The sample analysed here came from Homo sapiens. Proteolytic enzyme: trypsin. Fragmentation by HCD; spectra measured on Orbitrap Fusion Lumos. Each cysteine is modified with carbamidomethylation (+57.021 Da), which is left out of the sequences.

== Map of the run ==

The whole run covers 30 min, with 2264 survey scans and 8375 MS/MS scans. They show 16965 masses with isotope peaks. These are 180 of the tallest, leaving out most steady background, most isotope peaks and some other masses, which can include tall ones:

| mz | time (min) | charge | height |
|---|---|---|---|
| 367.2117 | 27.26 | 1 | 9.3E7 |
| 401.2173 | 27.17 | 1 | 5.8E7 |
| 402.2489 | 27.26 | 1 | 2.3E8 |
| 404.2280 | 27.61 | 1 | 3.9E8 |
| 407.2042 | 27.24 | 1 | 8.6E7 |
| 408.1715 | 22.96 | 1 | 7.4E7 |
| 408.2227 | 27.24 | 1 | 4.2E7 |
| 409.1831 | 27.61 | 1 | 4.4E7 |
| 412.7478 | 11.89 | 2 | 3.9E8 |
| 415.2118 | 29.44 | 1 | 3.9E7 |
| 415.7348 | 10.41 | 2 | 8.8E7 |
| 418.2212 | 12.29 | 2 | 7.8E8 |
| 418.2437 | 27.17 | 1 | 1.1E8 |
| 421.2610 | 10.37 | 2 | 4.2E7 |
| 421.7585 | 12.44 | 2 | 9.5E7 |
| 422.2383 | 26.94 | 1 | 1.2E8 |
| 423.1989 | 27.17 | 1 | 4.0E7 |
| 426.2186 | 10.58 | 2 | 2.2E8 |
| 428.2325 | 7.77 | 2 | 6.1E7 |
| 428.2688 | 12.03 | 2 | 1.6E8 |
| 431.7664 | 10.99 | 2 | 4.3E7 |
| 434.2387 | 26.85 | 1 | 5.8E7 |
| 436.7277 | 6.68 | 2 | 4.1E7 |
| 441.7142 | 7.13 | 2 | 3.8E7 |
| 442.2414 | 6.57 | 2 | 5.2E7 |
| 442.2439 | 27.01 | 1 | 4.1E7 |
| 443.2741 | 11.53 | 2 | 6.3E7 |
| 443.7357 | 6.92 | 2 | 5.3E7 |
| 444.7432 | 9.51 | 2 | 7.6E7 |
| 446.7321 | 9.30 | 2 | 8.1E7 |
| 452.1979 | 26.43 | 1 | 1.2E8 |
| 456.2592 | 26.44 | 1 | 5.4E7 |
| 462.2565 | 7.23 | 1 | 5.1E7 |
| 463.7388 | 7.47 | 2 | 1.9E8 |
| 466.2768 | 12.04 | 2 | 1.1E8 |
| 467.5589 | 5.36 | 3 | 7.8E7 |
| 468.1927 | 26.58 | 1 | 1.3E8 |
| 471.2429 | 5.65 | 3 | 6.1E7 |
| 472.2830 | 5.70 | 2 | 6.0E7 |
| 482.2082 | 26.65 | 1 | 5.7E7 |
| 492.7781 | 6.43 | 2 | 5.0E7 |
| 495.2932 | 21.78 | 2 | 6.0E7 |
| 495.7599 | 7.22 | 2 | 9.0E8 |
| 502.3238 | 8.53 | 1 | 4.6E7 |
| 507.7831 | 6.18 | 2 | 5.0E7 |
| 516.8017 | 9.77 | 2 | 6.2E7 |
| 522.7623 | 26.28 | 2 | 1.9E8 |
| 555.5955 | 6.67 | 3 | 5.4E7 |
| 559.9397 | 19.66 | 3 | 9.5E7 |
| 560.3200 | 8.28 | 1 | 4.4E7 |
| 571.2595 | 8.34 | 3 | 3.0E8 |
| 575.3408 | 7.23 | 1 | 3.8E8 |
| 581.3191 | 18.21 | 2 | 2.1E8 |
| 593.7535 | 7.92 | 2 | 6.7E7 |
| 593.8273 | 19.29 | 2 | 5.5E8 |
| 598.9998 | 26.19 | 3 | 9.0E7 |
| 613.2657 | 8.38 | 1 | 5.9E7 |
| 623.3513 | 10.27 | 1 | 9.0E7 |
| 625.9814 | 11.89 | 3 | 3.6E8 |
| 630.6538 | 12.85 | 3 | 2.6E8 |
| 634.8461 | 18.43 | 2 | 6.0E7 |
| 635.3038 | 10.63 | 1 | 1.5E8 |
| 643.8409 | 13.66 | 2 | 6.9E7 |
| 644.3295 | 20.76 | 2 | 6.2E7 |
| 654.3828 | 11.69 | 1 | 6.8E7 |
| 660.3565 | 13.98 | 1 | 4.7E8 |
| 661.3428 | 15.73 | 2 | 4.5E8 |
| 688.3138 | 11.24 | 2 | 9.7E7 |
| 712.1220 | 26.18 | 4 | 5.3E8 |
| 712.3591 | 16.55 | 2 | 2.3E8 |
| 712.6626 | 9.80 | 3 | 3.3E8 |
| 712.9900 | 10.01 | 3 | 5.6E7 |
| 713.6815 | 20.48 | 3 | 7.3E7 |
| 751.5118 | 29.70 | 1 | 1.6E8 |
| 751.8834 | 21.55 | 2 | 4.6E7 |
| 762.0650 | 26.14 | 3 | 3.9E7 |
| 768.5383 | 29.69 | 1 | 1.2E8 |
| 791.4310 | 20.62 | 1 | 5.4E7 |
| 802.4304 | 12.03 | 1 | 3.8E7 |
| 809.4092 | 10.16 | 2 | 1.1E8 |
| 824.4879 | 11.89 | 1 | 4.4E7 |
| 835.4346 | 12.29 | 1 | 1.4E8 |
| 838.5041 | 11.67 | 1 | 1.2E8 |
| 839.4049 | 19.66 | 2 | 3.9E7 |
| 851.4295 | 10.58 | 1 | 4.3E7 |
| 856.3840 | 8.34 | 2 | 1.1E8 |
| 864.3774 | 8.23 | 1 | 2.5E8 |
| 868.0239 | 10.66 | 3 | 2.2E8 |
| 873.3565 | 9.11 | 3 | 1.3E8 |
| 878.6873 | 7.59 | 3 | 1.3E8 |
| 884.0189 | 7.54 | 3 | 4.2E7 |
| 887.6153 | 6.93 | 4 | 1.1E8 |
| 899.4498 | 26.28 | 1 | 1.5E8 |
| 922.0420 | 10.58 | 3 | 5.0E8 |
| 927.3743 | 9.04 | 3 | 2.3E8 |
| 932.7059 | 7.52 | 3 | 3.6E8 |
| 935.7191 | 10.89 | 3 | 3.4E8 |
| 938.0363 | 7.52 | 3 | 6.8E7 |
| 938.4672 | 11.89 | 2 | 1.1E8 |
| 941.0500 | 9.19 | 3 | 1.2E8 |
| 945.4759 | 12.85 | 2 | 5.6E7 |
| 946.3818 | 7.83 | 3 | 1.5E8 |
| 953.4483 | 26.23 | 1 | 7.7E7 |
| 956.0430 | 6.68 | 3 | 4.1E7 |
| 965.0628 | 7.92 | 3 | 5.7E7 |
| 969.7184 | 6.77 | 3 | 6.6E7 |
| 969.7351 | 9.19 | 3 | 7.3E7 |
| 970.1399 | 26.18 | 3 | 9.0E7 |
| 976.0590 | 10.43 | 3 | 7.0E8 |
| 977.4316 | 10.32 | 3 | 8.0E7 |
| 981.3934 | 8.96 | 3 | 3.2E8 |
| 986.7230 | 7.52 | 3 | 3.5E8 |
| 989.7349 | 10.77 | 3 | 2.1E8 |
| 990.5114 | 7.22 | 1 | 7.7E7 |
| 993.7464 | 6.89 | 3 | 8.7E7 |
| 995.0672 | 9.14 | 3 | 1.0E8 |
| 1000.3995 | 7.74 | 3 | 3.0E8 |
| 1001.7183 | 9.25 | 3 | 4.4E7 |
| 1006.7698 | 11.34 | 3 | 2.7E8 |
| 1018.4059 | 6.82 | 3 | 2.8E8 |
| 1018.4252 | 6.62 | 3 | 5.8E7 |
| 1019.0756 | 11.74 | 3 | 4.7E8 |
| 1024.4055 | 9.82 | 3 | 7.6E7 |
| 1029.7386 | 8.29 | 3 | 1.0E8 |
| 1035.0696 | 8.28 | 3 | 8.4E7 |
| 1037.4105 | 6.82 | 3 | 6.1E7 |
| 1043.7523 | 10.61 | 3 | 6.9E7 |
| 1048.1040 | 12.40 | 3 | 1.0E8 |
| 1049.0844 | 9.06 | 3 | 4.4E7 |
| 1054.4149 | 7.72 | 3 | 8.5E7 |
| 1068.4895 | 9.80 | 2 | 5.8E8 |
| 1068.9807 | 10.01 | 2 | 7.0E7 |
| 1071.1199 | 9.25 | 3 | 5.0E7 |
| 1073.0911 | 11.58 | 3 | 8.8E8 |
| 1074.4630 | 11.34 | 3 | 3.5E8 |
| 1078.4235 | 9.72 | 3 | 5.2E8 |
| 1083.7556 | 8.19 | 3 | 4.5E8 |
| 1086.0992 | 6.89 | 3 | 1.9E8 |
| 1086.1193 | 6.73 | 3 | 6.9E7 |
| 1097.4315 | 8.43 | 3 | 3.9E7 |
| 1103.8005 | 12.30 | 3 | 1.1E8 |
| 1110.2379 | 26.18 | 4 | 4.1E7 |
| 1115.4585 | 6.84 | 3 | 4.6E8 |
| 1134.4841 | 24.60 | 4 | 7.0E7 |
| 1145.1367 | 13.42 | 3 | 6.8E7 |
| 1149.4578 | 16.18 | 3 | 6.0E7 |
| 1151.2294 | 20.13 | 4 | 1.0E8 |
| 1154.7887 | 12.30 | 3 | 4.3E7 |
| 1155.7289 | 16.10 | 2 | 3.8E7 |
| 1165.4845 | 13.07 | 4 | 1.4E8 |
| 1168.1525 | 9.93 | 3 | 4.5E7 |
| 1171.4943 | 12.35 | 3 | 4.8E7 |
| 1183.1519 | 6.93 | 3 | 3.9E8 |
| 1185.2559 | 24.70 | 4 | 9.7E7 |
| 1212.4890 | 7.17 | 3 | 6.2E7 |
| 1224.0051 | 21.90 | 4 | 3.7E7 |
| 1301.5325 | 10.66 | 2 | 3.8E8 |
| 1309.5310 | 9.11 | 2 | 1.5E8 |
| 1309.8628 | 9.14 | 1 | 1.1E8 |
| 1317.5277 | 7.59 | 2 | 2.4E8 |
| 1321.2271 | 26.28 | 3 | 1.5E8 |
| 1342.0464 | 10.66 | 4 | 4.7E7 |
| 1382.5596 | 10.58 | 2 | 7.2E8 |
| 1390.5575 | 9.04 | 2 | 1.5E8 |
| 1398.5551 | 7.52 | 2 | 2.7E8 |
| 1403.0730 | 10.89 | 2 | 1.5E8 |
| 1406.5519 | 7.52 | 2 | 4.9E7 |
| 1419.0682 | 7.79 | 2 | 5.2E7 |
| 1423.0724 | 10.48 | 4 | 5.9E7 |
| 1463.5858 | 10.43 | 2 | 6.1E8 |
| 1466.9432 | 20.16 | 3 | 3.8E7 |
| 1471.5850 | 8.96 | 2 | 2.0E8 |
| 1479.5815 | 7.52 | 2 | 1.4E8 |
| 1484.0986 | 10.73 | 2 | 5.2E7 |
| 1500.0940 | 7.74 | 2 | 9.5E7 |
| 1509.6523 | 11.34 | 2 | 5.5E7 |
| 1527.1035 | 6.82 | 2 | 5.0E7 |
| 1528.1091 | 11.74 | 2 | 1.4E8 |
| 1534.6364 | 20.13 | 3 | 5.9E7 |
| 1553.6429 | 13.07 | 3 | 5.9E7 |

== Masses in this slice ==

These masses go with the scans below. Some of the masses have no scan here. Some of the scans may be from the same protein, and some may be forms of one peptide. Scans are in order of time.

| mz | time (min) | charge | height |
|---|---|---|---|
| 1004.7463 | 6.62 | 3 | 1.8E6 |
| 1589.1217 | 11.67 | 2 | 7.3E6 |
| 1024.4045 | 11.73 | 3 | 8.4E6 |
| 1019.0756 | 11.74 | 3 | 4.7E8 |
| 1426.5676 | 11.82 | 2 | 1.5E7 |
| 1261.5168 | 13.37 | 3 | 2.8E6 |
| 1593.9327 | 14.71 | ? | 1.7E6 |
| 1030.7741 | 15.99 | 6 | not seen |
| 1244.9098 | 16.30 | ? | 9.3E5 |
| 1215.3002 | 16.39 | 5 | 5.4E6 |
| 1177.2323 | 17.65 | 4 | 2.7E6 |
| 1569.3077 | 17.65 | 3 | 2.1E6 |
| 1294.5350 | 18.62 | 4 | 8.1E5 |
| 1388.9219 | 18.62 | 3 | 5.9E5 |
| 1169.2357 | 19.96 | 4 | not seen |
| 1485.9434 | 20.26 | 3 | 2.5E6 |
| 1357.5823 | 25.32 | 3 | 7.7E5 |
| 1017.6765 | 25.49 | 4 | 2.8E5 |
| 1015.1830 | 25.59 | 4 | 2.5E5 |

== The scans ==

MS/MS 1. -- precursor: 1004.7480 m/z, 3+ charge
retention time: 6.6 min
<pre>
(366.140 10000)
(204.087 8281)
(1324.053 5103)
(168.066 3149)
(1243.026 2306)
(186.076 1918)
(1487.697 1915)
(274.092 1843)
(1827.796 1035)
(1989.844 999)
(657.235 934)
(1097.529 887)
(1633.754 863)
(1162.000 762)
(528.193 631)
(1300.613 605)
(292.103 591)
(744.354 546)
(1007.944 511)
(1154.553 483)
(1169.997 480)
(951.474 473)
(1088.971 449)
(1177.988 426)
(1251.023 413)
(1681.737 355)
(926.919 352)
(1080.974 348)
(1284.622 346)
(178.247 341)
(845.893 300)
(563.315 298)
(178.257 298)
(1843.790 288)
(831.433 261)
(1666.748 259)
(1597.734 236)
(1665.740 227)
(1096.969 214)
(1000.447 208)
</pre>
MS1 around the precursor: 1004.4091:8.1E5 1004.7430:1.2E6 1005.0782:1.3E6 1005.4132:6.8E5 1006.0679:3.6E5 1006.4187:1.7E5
Best match: unidentified

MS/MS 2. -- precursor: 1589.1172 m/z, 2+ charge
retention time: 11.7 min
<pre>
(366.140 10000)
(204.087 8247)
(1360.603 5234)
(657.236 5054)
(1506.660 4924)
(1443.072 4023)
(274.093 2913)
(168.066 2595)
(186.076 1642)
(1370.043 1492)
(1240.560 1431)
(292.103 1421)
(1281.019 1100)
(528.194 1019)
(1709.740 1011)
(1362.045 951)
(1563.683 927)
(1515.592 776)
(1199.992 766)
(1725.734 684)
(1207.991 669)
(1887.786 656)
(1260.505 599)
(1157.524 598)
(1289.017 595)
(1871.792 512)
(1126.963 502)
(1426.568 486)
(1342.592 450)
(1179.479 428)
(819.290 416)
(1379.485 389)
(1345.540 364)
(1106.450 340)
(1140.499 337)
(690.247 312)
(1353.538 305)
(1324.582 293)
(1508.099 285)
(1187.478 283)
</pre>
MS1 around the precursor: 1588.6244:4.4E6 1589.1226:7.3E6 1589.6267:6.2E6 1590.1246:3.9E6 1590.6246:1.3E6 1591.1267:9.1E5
Best match: unassigned

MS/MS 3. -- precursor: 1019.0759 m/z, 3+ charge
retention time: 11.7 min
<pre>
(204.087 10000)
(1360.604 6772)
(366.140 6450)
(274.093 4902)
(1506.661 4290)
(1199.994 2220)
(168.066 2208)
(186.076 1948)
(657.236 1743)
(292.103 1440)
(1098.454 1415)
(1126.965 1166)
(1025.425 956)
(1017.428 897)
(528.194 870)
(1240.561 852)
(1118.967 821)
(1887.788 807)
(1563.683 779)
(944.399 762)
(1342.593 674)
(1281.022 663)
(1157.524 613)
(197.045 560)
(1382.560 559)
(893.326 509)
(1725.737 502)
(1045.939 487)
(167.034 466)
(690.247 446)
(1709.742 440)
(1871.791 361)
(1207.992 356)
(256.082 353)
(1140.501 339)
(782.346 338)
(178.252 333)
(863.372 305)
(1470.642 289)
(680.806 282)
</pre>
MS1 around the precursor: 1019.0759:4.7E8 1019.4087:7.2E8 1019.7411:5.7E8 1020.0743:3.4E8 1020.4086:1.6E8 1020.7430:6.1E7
Best match: no confident match

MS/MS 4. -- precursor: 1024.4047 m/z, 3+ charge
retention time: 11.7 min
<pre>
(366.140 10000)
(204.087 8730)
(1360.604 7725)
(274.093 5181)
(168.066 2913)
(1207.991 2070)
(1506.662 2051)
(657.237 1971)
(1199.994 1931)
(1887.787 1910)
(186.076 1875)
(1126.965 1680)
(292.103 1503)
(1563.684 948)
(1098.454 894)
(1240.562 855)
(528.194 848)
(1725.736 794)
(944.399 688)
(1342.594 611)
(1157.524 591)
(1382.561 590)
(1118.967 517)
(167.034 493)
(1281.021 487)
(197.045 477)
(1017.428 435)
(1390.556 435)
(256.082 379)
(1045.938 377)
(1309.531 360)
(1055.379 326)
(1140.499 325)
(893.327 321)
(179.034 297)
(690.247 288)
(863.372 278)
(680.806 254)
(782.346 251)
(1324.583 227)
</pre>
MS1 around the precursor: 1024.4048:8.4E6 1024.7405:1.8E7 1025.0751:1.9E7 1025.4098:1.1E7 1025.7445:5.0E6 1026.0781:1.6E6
Best match: no confident match

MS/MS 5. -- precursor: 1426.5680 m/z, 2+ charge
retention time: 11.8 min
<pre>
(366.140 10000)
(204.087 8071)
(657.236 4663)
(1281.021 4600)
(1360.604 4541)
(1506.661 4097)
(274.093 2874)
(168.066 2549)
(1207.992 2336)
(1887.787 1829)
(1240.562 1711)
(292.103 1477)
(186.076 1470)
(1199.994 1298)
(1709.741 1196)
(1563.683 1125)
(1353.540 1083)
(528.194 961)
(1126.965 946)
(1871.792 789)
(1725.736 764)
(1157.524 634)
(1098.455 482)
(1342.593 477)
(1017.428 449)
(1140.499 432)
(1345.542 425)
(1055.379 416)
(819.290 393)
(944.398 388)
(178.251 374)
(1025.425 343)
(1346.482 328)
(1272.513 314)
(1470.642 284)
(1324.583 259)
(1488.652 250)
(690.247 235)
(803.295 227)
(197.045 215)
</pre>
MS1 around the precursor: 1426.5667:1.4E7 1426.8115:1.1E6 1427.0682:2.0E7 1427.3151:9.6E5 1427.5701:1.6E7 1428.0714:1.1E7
Best match: no confident match

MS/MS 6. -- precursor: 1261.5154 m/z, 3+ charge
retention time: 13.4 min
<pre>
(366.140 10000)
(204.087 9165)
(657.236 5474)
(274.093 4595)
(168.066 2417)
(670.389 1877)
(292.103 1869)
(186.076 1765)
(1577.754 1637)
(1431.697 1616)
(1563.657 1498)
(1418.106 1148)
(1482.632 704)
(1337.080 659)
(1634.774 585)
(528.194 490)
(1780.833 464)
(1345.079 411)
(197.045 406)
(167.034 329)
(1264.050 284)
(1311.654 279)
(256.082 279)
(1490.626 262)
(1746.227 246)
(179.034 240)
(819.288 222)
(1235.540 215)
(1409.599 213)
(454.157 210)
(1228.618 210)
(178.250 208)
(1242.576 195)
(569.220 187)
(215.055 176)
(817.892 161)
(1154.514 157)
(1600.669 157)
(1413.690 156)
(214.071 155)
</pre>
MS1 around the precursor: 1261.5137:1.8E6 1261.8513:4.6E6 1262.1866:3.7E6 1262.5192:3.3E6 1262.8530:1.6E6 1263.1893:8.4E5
Best match: unknown

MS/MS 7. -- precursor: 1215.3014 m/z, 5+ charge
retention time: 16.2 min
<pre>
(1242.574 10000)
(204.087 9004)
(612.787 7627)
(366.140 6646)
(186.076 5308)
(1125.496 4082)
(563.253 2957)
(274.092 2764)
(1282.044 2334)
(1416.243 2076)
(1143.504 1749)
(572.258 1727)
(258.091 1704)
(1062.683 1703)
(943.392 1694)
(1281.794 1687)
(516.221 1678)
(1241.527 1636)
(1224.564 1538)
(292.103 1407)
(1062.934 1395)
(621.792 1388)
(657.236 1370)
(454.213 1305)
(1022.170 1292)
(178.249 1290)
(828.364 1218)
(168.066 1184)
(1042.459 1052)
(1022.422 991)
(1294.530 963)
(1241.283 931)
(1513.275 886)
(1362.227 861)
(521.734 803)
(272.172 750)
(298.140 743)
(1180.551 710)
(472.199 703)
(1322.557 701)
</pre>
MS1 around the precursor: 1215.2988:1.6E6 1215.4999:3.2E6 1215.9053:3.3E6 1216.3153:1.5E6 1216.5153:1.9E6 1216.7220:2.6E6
Best match: unidentified

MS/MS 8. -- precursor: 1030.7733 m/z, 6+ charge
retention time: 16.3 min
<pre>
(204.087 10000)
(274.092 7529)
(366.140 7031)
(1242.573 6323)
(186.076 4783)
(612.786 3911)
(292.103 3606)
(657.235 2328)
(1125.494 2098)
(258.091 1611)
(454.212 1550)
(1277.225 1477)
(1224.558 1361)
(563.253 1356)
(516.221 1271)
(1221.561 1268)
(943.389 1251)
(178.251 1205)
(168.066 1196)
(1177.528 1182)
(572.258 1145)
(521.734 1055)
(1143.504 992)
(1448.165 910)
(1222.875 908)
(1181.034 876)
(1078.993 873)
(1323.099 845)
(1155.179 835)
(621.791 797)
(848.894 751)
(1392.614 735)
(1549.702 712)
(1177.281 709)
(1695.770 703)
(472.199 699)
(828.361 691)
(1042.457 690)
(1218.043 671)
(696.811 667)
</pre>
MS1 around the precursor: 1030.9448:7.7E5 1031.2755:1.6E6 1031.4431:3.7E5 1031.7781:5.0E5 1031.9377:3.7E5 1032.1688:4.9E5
Best match: no peptide assigned

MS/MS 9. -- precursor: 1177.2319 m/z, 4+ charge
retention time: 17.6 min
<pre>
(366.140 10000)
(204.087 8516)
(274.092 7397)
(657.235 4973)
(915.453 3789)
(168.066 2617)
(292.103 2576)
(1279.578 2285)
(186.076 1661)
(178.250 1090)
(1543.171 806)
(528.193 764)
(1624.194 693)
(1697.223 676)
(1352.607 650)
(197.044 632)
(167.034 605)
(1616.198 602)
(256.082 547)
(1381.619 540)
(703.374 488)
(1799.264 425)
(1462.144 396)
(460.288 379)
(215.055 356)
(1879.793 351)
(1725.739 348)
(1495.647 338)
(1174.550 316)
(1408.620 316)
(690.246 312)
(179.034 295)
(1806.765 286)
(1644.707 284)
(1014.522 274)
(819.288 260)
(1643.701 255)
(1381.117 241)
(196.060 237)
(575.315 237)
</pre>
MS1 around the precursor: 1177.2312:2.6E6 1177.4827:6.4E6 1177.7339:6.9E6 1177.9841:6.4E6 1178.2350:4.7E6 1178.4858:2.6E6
Best match: GLTFQQN(+2350.83)ASSM(+15.99)CVPDQDTAIR - 0.90
From: Immunoglobulin heavy constant mu (IGHM, P01871) (or a close relative)
Assignments: 168.066 is ox HexNAc-2H2O | 186.076 is ox HexNAc-H2O | 204.087 is ox HexNAc | 274.092 is ox NeuAc-H2O | 292.103 is ox NeuAc | 366.140 is ox HexHexNAc | 460.288 is y4+ | 528.193 is ox Hex2HexNAc | 575.315 is y5+ | 657.235 is ox HexHexNAcNeuAc | 703.374 is y6+ | 915.453 is y8+ | 1014.522 is y9+ | 1174.550 is y10+ | 1279.578 is Y1++ | 1352.607 is Y1+Fuc++ | 1381.117 is Y2++ | 1381.619 is Y2++ isotope | 1408.620 is y12+ | 1462.144 is Y3++ | 1495.647 is y13+ | 1543.171 is Y4++ | 1624.194 is Y5++

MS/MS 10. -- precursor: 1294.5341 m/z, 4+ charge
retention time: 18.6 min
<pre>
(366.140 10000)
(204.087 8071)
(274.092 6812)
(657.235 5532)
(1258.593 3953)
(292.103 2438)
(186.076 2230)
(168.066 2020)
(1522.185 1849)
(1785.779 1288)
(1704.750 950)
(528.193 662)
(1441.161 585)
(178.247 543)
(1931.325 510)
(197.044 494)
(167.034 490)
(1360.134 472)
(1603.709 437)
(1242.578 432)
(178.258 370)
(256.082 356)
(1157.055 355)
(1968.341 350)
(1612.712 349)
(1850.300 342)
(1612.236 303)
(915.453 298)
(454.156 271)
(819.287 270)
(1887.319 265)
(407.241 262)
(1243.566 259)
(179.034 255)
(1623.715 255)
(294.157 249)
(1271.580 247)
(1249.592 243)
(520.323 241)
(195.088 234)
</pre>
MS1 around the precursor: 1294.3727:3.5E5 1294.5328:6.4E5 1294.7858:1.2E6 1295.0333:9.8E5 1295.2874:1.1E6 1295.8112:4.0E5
Best match: HGVIISSTVDTYEN(+2861.00)GSSVEYR with an M+1 precursor - 0.90
From: Coagulation factor XIII B chain (F13B, P05160)
Assignments: 168.066 is ox HexNAc-2H2O | 186.076 is ox HexNAc-H2O | 195.088 is b2+ | 204.087 is ox HexNAc | 274.092 is ox NeuAc-H2O | 292.103 is ox NeuAc | 294.157 is b3+ | 366.140 is ox HexHexNAc | 407.241 is b4+ | 520.323 is b5+ | 528.193 is ox Hex2HexNAc | 657.235 is ox HexHexNAcNeuAc | 1157.055 is Y0++ | 1258.593 is Y1++ | 1360.134 is Y2++ | 1441.161 is Y3++ | 1522.185 is Y4++

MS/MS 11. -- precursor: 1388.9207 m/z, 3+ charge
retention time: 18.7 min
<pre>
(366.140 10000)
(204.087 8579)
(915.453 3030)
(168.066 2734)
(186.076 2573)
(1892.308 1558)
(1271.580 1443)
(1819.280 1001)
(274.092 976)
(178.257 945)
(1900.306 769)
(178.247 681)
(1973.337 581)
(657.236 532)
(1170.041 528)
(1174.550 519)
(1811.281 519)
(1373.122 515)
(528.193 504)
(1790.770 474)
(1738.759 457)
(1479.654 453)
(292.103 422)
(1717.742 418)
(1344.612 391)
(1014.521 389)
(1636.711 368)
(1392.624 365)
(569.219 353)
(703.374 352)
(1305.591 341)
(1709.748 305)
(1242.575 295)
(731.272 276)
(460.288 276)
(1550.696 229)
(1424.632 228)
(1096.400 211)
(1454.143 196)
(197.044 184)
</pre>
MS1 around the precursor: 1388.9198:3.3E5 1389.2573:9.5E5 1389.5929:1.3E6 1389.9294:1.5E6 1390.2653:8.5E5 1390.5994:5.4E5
Best match: GLTFQQNASSMCVPDQDTAIR with an N-glycan of about 1826 Da, composition not settled - 0.90
From: Immunoglobulin heavy constant mu (IGHM, P01871) (or a close relative)
Assignments: 168.066 is ox HexNAc-2H2O | 186.076 is ox HexNAc-H2O | 204.087 is ox HexNAc | 366.140 is ox HexHexNAc | 460.288 is y4+ | 528.193 is ox Hex2HexNAc | 703.374 is y6+ | 915.453 is y8+ | 1014.521 is y9+ | 1170.041 is Y0++ | 1174.550 is y10+ | 1271.580 is Y1++ | 1305.591 is y11+ | 1373.122 is Y2++ | 1392.624 is y12+ | 1424.632 is b13+ | 1454.143 is Y3++ | 1479.654 is y13+ | 1550.696 is y14+ | 1636.711 is b15+

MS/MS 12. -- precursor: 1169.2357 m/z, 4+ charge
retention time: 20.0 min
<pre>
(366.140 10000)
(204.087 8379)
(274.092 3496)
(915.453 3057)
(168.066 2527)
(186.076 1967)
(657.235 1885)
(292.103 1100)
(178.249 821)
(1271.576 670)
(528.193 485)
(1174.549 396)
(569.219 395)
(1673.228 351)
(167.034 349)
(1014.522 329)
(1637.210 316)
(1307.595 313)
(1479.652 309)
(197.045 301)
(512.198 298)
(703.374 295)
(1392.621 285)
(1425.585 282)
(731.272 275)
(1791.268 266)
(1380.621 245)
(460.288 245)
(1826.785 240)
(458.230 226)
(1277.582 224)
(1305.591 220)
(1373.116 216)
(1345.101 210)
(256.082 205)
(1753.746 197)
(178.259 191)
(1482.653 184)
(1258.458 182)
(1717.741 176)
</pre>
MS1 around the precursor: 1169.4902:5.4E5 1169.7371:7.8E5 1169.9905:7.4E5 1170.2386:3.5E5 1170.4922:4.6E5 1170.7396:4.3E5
Best match: GLTFQQNASSMCVPDQDTAIR with an N-glycan of about 2335 Da, composition not settled - 0.90
From: Immunoglobulin heavy constant mu (IGHM, P01871) (or a close relative)
Assignments: 168.066 is ox HexNAc-2H2O | 186.076 is ox HexNAc-H2O | 204.087 is ox HexNAc | 366.140 is ox HexHexNAc | 458.230 is y8++ | 460.288 is y4+ | 512.198 is ox HexHexNAcFuc | 528.193 is ox Hex2HexNAc | 703.374 is y6+ | 915.453 is y8+ | 1014.522 is y9+ | 1174.549 is y10+ | 1271.576 is Y1++ | 1305.591 is y11+ | 1373.116 is Y2++ | 1392.621 is y12+ | 1479.652 is y13+

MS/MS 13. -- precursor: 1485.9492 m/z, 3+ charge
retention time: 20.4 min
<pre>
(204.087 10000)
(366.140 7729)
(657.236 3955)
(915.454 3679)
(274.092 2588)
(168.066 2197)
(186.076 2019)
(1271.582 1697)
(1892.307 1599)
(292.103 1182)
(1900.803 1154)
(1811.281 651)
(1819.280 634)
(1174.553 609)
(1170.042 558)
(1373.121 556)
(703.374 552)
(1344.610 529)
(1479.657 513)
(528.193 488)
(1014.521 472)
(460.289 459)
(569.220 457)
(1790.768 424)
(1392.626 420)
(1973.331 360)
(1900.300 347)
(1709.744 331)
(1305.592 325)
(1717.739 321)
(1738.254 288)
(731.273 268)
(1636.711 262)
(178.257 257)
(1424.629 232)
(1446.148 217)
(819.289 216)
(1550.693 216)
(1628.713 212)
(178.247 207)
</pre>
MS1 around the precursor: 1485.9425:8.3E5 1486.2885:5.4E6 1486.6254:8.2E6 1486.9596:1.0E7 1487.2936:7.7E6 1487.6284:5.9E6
Best match: GLTFQQNASSMCVPDQDTAIR, glycosylated (about 2117 Da of glycan, composition uncertain) - 0.90
From: Immunoglobulin heavy constant mu (IGHM, P01871) (or a close relative)
Assignments: 168.066 is ox HexNAc-2H2O | 186.076 is ox HexNAc-H2O | 204.087 is ox HexNAc | 274.092 is ox NeuAc-H2O | 292.103 is ox NeuAc | 366.140 is ox HexHexNAc | 460.289 is y4+ | 528.193 is ox Hex2HexNAc | 657.236 is ox HexHexNAcNeuAc | 703.374 is y6+ | 915.454 is y8+ | 1014.521 is y9+ | 1170.042 is Y0++ | 1174.553 is y10+ | 1271.582 is Y1++ | 1305.592 is y11+ | 1373.121 is Y2++ | 1392.626 is y12+ | 1424.629 is b13+ | 1479.657 is y13+ | 1550.693 is y14+ | 1636.711 is b15+

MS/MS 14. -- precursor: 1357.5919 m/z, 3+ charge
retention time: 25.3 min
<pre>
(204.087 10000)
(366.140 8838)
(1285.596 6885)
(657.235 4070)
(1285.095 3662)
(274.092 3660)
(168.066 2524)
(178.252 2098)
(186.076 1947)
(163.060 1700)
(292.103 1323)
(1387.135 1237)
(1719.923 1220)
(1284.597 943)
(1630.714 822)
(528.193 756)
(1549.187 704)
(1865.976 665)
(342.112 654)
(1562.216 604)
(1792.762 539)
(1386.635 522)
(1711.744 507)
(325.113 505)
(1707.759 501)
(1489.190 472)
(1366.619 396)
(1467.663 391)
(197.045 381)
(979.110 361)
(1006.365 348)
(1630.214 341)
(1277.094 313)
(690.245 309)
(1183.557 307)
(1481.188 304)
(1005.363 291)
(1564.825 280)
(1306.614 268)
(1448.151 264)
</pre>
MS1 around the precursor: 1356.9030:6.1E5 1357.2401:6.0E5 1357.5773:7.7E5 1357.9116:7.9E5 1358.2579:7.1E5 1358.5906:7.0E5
Best match: not identified

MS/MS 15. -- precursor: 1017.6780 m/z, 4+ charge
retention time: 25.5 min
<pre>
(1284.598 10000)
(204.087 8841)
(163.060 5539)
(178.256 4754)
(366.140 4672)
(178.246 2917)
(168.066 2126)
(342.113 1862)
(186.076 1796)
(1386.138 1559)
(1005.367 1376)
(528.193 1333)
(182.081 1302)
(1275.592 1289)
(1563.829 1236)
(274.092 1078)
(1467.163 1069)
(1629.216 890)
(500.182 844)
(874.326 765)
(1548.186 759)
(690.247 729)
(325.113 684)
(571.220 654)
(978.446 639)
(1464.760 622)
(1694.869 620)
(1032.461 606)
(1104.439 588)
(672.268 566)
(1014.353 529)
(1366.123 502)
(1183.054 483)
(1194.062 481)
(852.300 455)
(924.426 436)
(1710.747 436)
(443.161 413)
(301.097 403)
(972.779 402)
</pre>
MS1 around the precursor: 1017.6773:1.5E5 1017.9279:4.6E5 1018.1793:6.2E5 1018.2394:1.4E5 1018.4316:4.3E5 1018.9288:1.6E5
Best match: STGKPTLYNVSLVMSDTAGTCY carrying about 1703 Da of N-glycan of unsettled composition - 0.90
From: Immunoglobulin mu heavy chain (P0DOX6)
Assignments: 168.066 is ox HexNAc-2H2O | 182.081 is y1+ | 186.076 is ox HexNAc-H2O | 204.087 is ox HexNAc | 342.113 is y2+ | 366.140 is ox HexHexNAc | 443.161 is y3+ | 500.182 is y4+ | 528.193 is ox Hex2HexNAc | 571.220 is y5+ | 672.268 is y6+ | 874.326 is y8+ | 924.426 is Y2+++ | 978.446 is Y3+++ | 1005.367 is y9+ | 1032.461 is Y4+++ | 1104.439 is y10+ | 1183.054 is Y0++ | 1284.598 is Y1++ | 1386.138 is Y2++ | 1467.163 is Y3++ | 1548.186 is Y4++ | 1629.216 is Y5++

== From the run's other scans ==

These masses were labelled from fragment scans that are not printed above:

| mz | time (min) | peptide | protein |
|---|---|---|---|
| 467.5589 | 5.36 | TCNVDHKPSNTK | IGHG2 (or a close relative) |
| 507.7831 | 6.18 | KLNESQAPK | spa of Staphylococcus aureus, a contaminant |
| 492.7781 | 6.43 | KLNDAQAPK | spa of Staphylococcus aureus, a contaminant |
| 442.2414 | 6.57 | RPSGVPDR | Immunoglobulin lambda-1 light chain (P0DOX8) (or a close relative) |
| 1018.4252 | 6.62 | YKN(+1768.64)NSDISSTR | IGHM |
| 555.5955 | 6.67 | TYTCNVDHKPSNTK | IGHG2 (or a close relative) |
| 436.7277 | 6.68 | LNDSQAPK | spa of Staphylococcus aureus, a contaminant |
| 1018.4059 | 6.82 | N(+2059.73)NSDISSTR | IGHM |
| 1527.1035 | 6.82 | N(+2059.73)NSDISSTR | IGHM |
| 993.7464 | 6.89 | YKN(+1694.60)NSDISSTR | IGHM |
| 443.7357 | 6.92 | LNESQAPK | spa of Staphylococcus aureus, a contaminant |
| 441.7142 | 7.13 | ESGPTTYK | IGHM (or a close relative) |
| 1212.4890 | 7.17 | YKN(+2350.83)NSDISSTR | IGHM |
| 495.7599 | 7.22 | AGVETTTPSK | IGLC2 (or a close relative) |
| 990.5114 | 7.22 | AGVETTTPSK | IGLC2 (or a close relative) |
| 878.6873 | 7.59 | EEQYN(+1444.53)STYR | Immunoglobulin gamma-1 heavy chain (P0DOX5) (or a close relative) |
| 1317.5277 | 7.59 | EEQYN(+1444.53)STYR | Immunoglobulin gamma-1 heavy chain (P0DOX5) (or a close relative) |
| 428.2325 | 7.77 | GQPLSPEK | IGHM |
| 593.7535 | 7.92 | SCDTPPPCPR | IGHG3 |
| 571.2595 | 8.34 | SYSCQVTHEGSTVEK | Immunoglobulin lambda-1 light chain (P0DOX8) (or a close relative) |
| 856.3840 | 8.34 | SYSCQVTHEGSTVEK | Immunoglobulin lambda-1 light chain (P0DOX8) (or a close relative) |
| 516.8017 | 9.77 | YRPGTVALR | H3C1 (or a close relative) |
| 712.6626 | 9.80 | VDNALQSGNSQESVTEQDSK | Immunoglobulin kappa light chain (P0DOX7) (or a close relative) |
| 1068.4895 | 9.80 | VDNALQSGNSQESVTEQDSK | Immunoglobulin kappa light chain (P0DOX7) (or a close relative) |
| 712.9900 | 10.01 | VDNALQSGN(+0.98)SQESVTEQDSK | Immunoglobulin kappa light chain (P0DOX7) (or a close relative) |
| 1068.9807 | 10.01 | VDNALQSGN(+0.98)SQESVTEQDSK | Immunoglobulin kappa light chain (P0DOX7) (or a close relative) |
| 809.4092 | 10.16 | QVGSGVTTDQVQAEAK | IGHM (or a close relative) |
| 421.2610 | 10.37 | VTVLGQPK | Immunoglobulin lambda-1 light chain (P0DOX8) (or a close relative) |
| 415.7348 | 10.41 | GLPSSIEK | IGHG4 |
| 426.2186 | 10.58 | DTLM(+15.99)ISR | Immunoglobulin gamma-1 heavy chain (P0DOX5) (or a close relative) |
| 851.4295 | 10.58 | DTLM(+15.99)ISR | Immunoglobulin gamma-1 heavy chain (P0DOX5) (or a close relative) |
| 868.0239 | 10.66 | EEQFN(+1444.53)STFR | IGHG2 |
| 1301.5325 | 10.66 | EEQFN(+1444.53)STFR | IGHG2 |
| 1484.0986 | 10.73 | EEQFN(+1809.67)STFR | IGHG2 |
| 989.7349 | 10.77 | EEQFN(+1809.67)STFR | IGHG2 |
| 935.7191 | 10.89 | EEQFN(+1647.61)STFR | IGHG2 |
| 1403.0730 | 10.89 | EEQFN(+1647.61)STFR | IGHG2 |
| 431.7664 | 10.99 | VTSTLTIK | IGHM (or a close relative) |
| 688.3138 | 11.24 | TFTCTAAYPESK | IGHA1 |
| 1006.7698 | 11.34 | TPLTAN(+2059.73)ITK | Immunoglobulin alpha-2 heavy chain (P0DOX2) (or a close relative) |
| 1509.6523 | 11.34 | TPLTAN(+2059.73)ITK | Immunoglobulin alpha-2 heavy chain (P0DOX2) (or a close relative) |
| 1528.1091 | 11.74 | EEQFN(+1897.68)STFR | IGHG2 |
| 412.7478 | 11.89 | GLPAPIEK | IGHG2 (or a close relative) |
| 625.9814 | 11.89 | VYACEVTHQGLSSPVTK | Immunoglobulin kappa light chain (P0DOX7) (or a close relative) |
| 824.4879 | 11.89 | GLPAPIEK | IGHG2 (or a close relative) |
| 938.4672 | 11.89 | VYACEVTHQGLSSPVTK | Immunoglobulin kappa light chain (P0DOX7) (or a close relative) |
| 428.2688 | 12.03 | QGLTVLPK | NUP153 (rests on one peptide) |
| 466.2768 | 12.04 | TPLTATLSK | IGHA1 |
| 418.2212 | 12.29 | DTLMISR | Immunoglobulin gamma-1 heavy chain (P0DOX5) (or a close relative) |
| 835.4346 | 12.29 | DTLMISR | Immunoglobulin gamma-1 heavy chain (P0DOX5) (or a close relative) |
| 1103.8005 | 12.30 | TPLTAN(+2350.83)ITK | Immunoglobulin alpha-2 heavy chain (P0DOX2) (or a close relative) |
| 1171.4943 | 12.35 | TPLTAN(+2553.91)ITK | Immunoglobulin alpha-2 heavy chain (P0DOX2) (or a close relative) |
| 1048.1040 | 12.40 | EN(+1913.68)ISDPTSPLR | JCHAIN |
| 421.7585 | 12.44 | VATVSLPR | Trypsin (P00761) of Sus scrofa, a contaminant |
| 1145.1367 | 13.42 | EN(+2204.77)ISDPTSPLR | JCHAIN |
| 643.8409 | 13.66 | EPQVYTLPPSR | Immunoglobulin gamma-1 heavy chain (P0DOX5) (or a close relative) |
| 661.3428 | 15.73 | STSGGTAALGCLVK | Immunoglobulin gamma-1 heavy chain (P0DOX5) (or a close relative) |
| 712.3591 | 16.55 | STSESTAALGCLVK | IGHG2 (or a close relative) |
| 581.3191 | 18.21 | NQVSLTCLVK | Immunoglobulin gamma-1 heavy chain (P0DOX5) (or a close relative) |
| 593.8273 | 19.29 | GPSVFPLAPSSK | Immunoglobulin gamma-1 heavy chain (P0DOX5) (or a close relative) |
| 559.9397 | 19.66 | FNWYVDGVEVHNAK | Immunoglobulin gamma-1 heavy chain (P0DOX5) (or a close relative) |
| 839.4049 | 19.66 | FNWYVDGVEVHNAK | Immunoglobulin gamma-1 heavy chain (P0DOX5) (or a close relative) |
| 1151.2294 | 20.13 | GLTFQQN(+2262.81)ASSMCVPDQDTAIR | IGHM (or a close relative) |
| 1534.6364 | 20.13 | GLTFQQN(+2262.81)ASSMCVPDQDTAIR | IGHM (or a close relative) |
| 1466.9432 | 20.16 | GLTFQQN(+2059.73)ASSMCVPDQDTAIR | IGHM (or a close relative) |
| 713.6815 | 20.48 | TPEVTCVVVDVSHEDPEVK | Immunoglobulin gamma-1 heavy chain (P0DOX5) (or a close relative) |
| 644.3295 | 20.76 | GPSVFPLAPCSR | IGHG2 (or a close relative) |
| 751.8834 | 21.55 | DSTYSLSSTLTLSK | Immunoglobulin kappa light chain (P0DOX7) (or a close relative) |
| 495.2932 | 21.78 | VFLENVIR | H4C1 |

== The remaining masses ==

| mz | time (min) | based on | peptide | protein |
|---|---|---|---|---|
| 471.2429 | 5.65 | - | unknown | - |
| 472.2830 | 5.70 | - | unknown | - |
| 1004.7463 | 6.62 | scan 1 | unknown | - |
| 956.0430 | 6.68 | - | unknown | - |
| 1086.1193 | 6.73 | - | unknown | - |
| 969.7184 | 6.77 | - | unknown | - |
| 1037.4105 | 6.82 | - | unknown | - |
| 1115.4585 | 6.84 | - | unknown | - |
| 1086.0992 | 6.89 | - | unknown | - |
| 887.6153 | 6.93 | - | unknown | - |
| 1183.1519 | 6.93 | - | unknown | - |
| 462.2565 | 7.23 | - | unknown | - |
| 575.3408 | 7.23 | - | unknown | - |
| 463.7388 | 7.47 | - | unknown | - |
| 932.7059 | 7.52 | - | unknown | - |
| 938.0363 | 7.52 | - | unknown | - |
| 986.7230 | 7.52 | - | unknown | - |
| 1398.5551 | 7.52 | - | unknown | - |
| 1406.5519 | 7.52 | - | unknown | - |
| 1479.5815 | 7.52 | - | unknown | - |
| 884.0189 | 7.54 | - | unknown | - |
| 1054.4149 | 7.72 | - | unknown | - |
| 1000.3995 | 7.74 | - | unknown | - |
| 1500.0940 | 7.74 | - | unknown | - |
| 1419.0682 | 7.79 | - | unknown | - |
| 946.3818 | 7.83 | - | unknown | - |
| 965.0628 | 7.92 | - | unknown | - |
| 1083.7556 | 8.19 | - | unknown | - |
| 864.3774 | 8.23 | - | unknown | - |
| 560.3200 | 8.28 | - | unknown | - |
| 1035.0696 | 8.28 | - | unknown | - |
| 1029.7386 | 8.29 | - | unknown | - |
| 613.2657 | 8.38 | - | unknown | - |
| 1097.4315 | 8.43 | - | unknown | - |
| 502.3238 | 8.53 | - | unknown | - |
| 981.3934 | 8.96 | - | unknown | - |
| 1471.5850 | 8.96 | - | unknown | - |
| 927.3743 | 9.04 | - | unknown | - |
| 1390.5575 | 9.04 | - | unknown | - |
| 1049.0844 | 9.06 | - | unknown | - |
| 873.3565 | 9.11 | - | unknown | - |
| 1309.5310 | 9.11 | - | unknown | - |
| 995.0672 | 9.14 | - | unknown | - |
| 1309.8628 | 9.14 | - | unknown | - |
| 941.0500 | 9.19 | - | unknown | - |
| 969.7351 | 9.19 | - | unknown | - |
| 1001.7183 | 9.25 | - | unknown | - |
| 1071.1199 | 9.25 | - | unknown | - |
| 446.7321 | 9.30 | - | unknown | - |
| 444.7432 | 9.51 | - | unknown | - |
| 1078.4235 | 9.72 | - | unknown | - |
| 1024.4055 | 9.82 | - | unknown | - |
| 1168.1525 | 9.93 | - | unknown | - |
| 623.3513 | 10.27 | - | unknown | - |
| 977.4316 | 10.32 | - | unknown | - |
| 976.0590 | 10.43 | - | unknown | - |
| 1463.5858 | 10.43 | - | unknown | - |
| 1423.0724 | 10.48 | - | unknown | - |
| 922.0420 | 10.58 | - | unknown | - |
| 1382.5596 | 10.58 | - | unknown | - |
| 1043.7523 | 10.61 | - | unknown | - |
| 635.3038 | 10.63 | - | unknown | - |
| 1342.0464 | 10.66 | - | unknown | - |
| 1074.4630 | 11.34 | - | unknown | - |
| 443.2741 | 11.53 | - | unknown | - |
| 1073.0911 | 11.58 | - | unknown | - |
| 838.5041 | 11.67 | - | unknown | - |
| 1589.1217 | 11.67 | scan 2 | unknown | - |
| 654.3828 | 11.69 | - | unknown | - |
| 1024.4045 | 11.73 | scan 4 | unknown | - |
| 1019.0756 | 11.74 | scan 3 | unknown | - |
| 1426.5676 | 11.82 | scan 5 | unknown | - |
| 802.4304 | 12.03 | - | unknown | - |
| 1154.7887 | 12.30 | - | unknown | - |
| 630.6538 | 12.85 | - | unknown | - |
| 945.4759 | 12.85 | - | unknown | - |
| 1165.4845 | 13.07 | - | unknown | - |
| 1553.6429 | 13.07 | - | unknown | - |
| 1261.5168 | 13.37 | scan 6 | unknown | - |
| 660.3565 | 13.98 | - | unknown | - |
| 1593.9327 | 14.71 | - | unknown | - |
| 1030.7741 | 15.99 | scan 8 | unknown | - |
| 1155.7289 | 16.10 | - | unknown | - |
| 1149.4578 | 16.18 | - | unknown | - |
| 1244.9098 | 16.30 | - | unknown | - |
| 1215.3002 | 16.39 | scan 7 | unknown | - |
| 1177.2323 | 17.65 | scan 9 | GLTFQQN(+2350.83)ASSM(+15.99)CVPDQDTAIR | IGHM (or a close relative) |
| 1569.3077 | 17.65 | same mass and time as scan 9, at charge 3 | GLTFQQN(+2350.83)ASSM(+15.99)CVPDQDTAIR | IGHM (or a close relative) |
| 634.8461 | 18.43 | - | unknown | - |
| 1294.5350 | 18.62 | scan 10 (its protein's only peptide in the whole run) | HGVIISSTVDTYEN(+2861.00)GSSVEYR with an M+1 precursor | F13B (rests on one peptide) |
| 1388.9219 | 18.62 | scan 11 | GLTFQQNASSMCVPDQDTAIR carrying about 1826 Da of N-glycan of unsettled composition | IGHM (or a close relative) |
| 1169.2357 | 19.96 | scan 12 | GLTFQQNASSMCVPDQDTAIR plus an N-glycan near 2335 Da; its composition is open | IGHM (or a close relative) |
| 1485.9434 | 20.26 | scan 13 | GLTFQQNASSMCVPDQDTAIR, glycosylated (about 2117 Da of glycan, composition uncertain) | IGHM (or a close relative) |
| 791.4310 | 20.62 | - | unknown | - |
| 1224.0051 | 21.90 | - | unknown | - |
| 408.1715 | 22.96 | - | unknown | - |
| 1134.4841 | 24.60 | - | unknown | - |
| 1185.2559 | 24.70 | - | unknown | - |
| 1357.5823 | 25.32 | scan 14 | unknown | - |
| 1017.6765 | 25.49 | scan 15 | STGKPTLYNVSLVMSDTAGTCY plus an N-glycan near 1703 Da; its composition is open | Immunoglobulin mu heavy chain (P0DOX6) |
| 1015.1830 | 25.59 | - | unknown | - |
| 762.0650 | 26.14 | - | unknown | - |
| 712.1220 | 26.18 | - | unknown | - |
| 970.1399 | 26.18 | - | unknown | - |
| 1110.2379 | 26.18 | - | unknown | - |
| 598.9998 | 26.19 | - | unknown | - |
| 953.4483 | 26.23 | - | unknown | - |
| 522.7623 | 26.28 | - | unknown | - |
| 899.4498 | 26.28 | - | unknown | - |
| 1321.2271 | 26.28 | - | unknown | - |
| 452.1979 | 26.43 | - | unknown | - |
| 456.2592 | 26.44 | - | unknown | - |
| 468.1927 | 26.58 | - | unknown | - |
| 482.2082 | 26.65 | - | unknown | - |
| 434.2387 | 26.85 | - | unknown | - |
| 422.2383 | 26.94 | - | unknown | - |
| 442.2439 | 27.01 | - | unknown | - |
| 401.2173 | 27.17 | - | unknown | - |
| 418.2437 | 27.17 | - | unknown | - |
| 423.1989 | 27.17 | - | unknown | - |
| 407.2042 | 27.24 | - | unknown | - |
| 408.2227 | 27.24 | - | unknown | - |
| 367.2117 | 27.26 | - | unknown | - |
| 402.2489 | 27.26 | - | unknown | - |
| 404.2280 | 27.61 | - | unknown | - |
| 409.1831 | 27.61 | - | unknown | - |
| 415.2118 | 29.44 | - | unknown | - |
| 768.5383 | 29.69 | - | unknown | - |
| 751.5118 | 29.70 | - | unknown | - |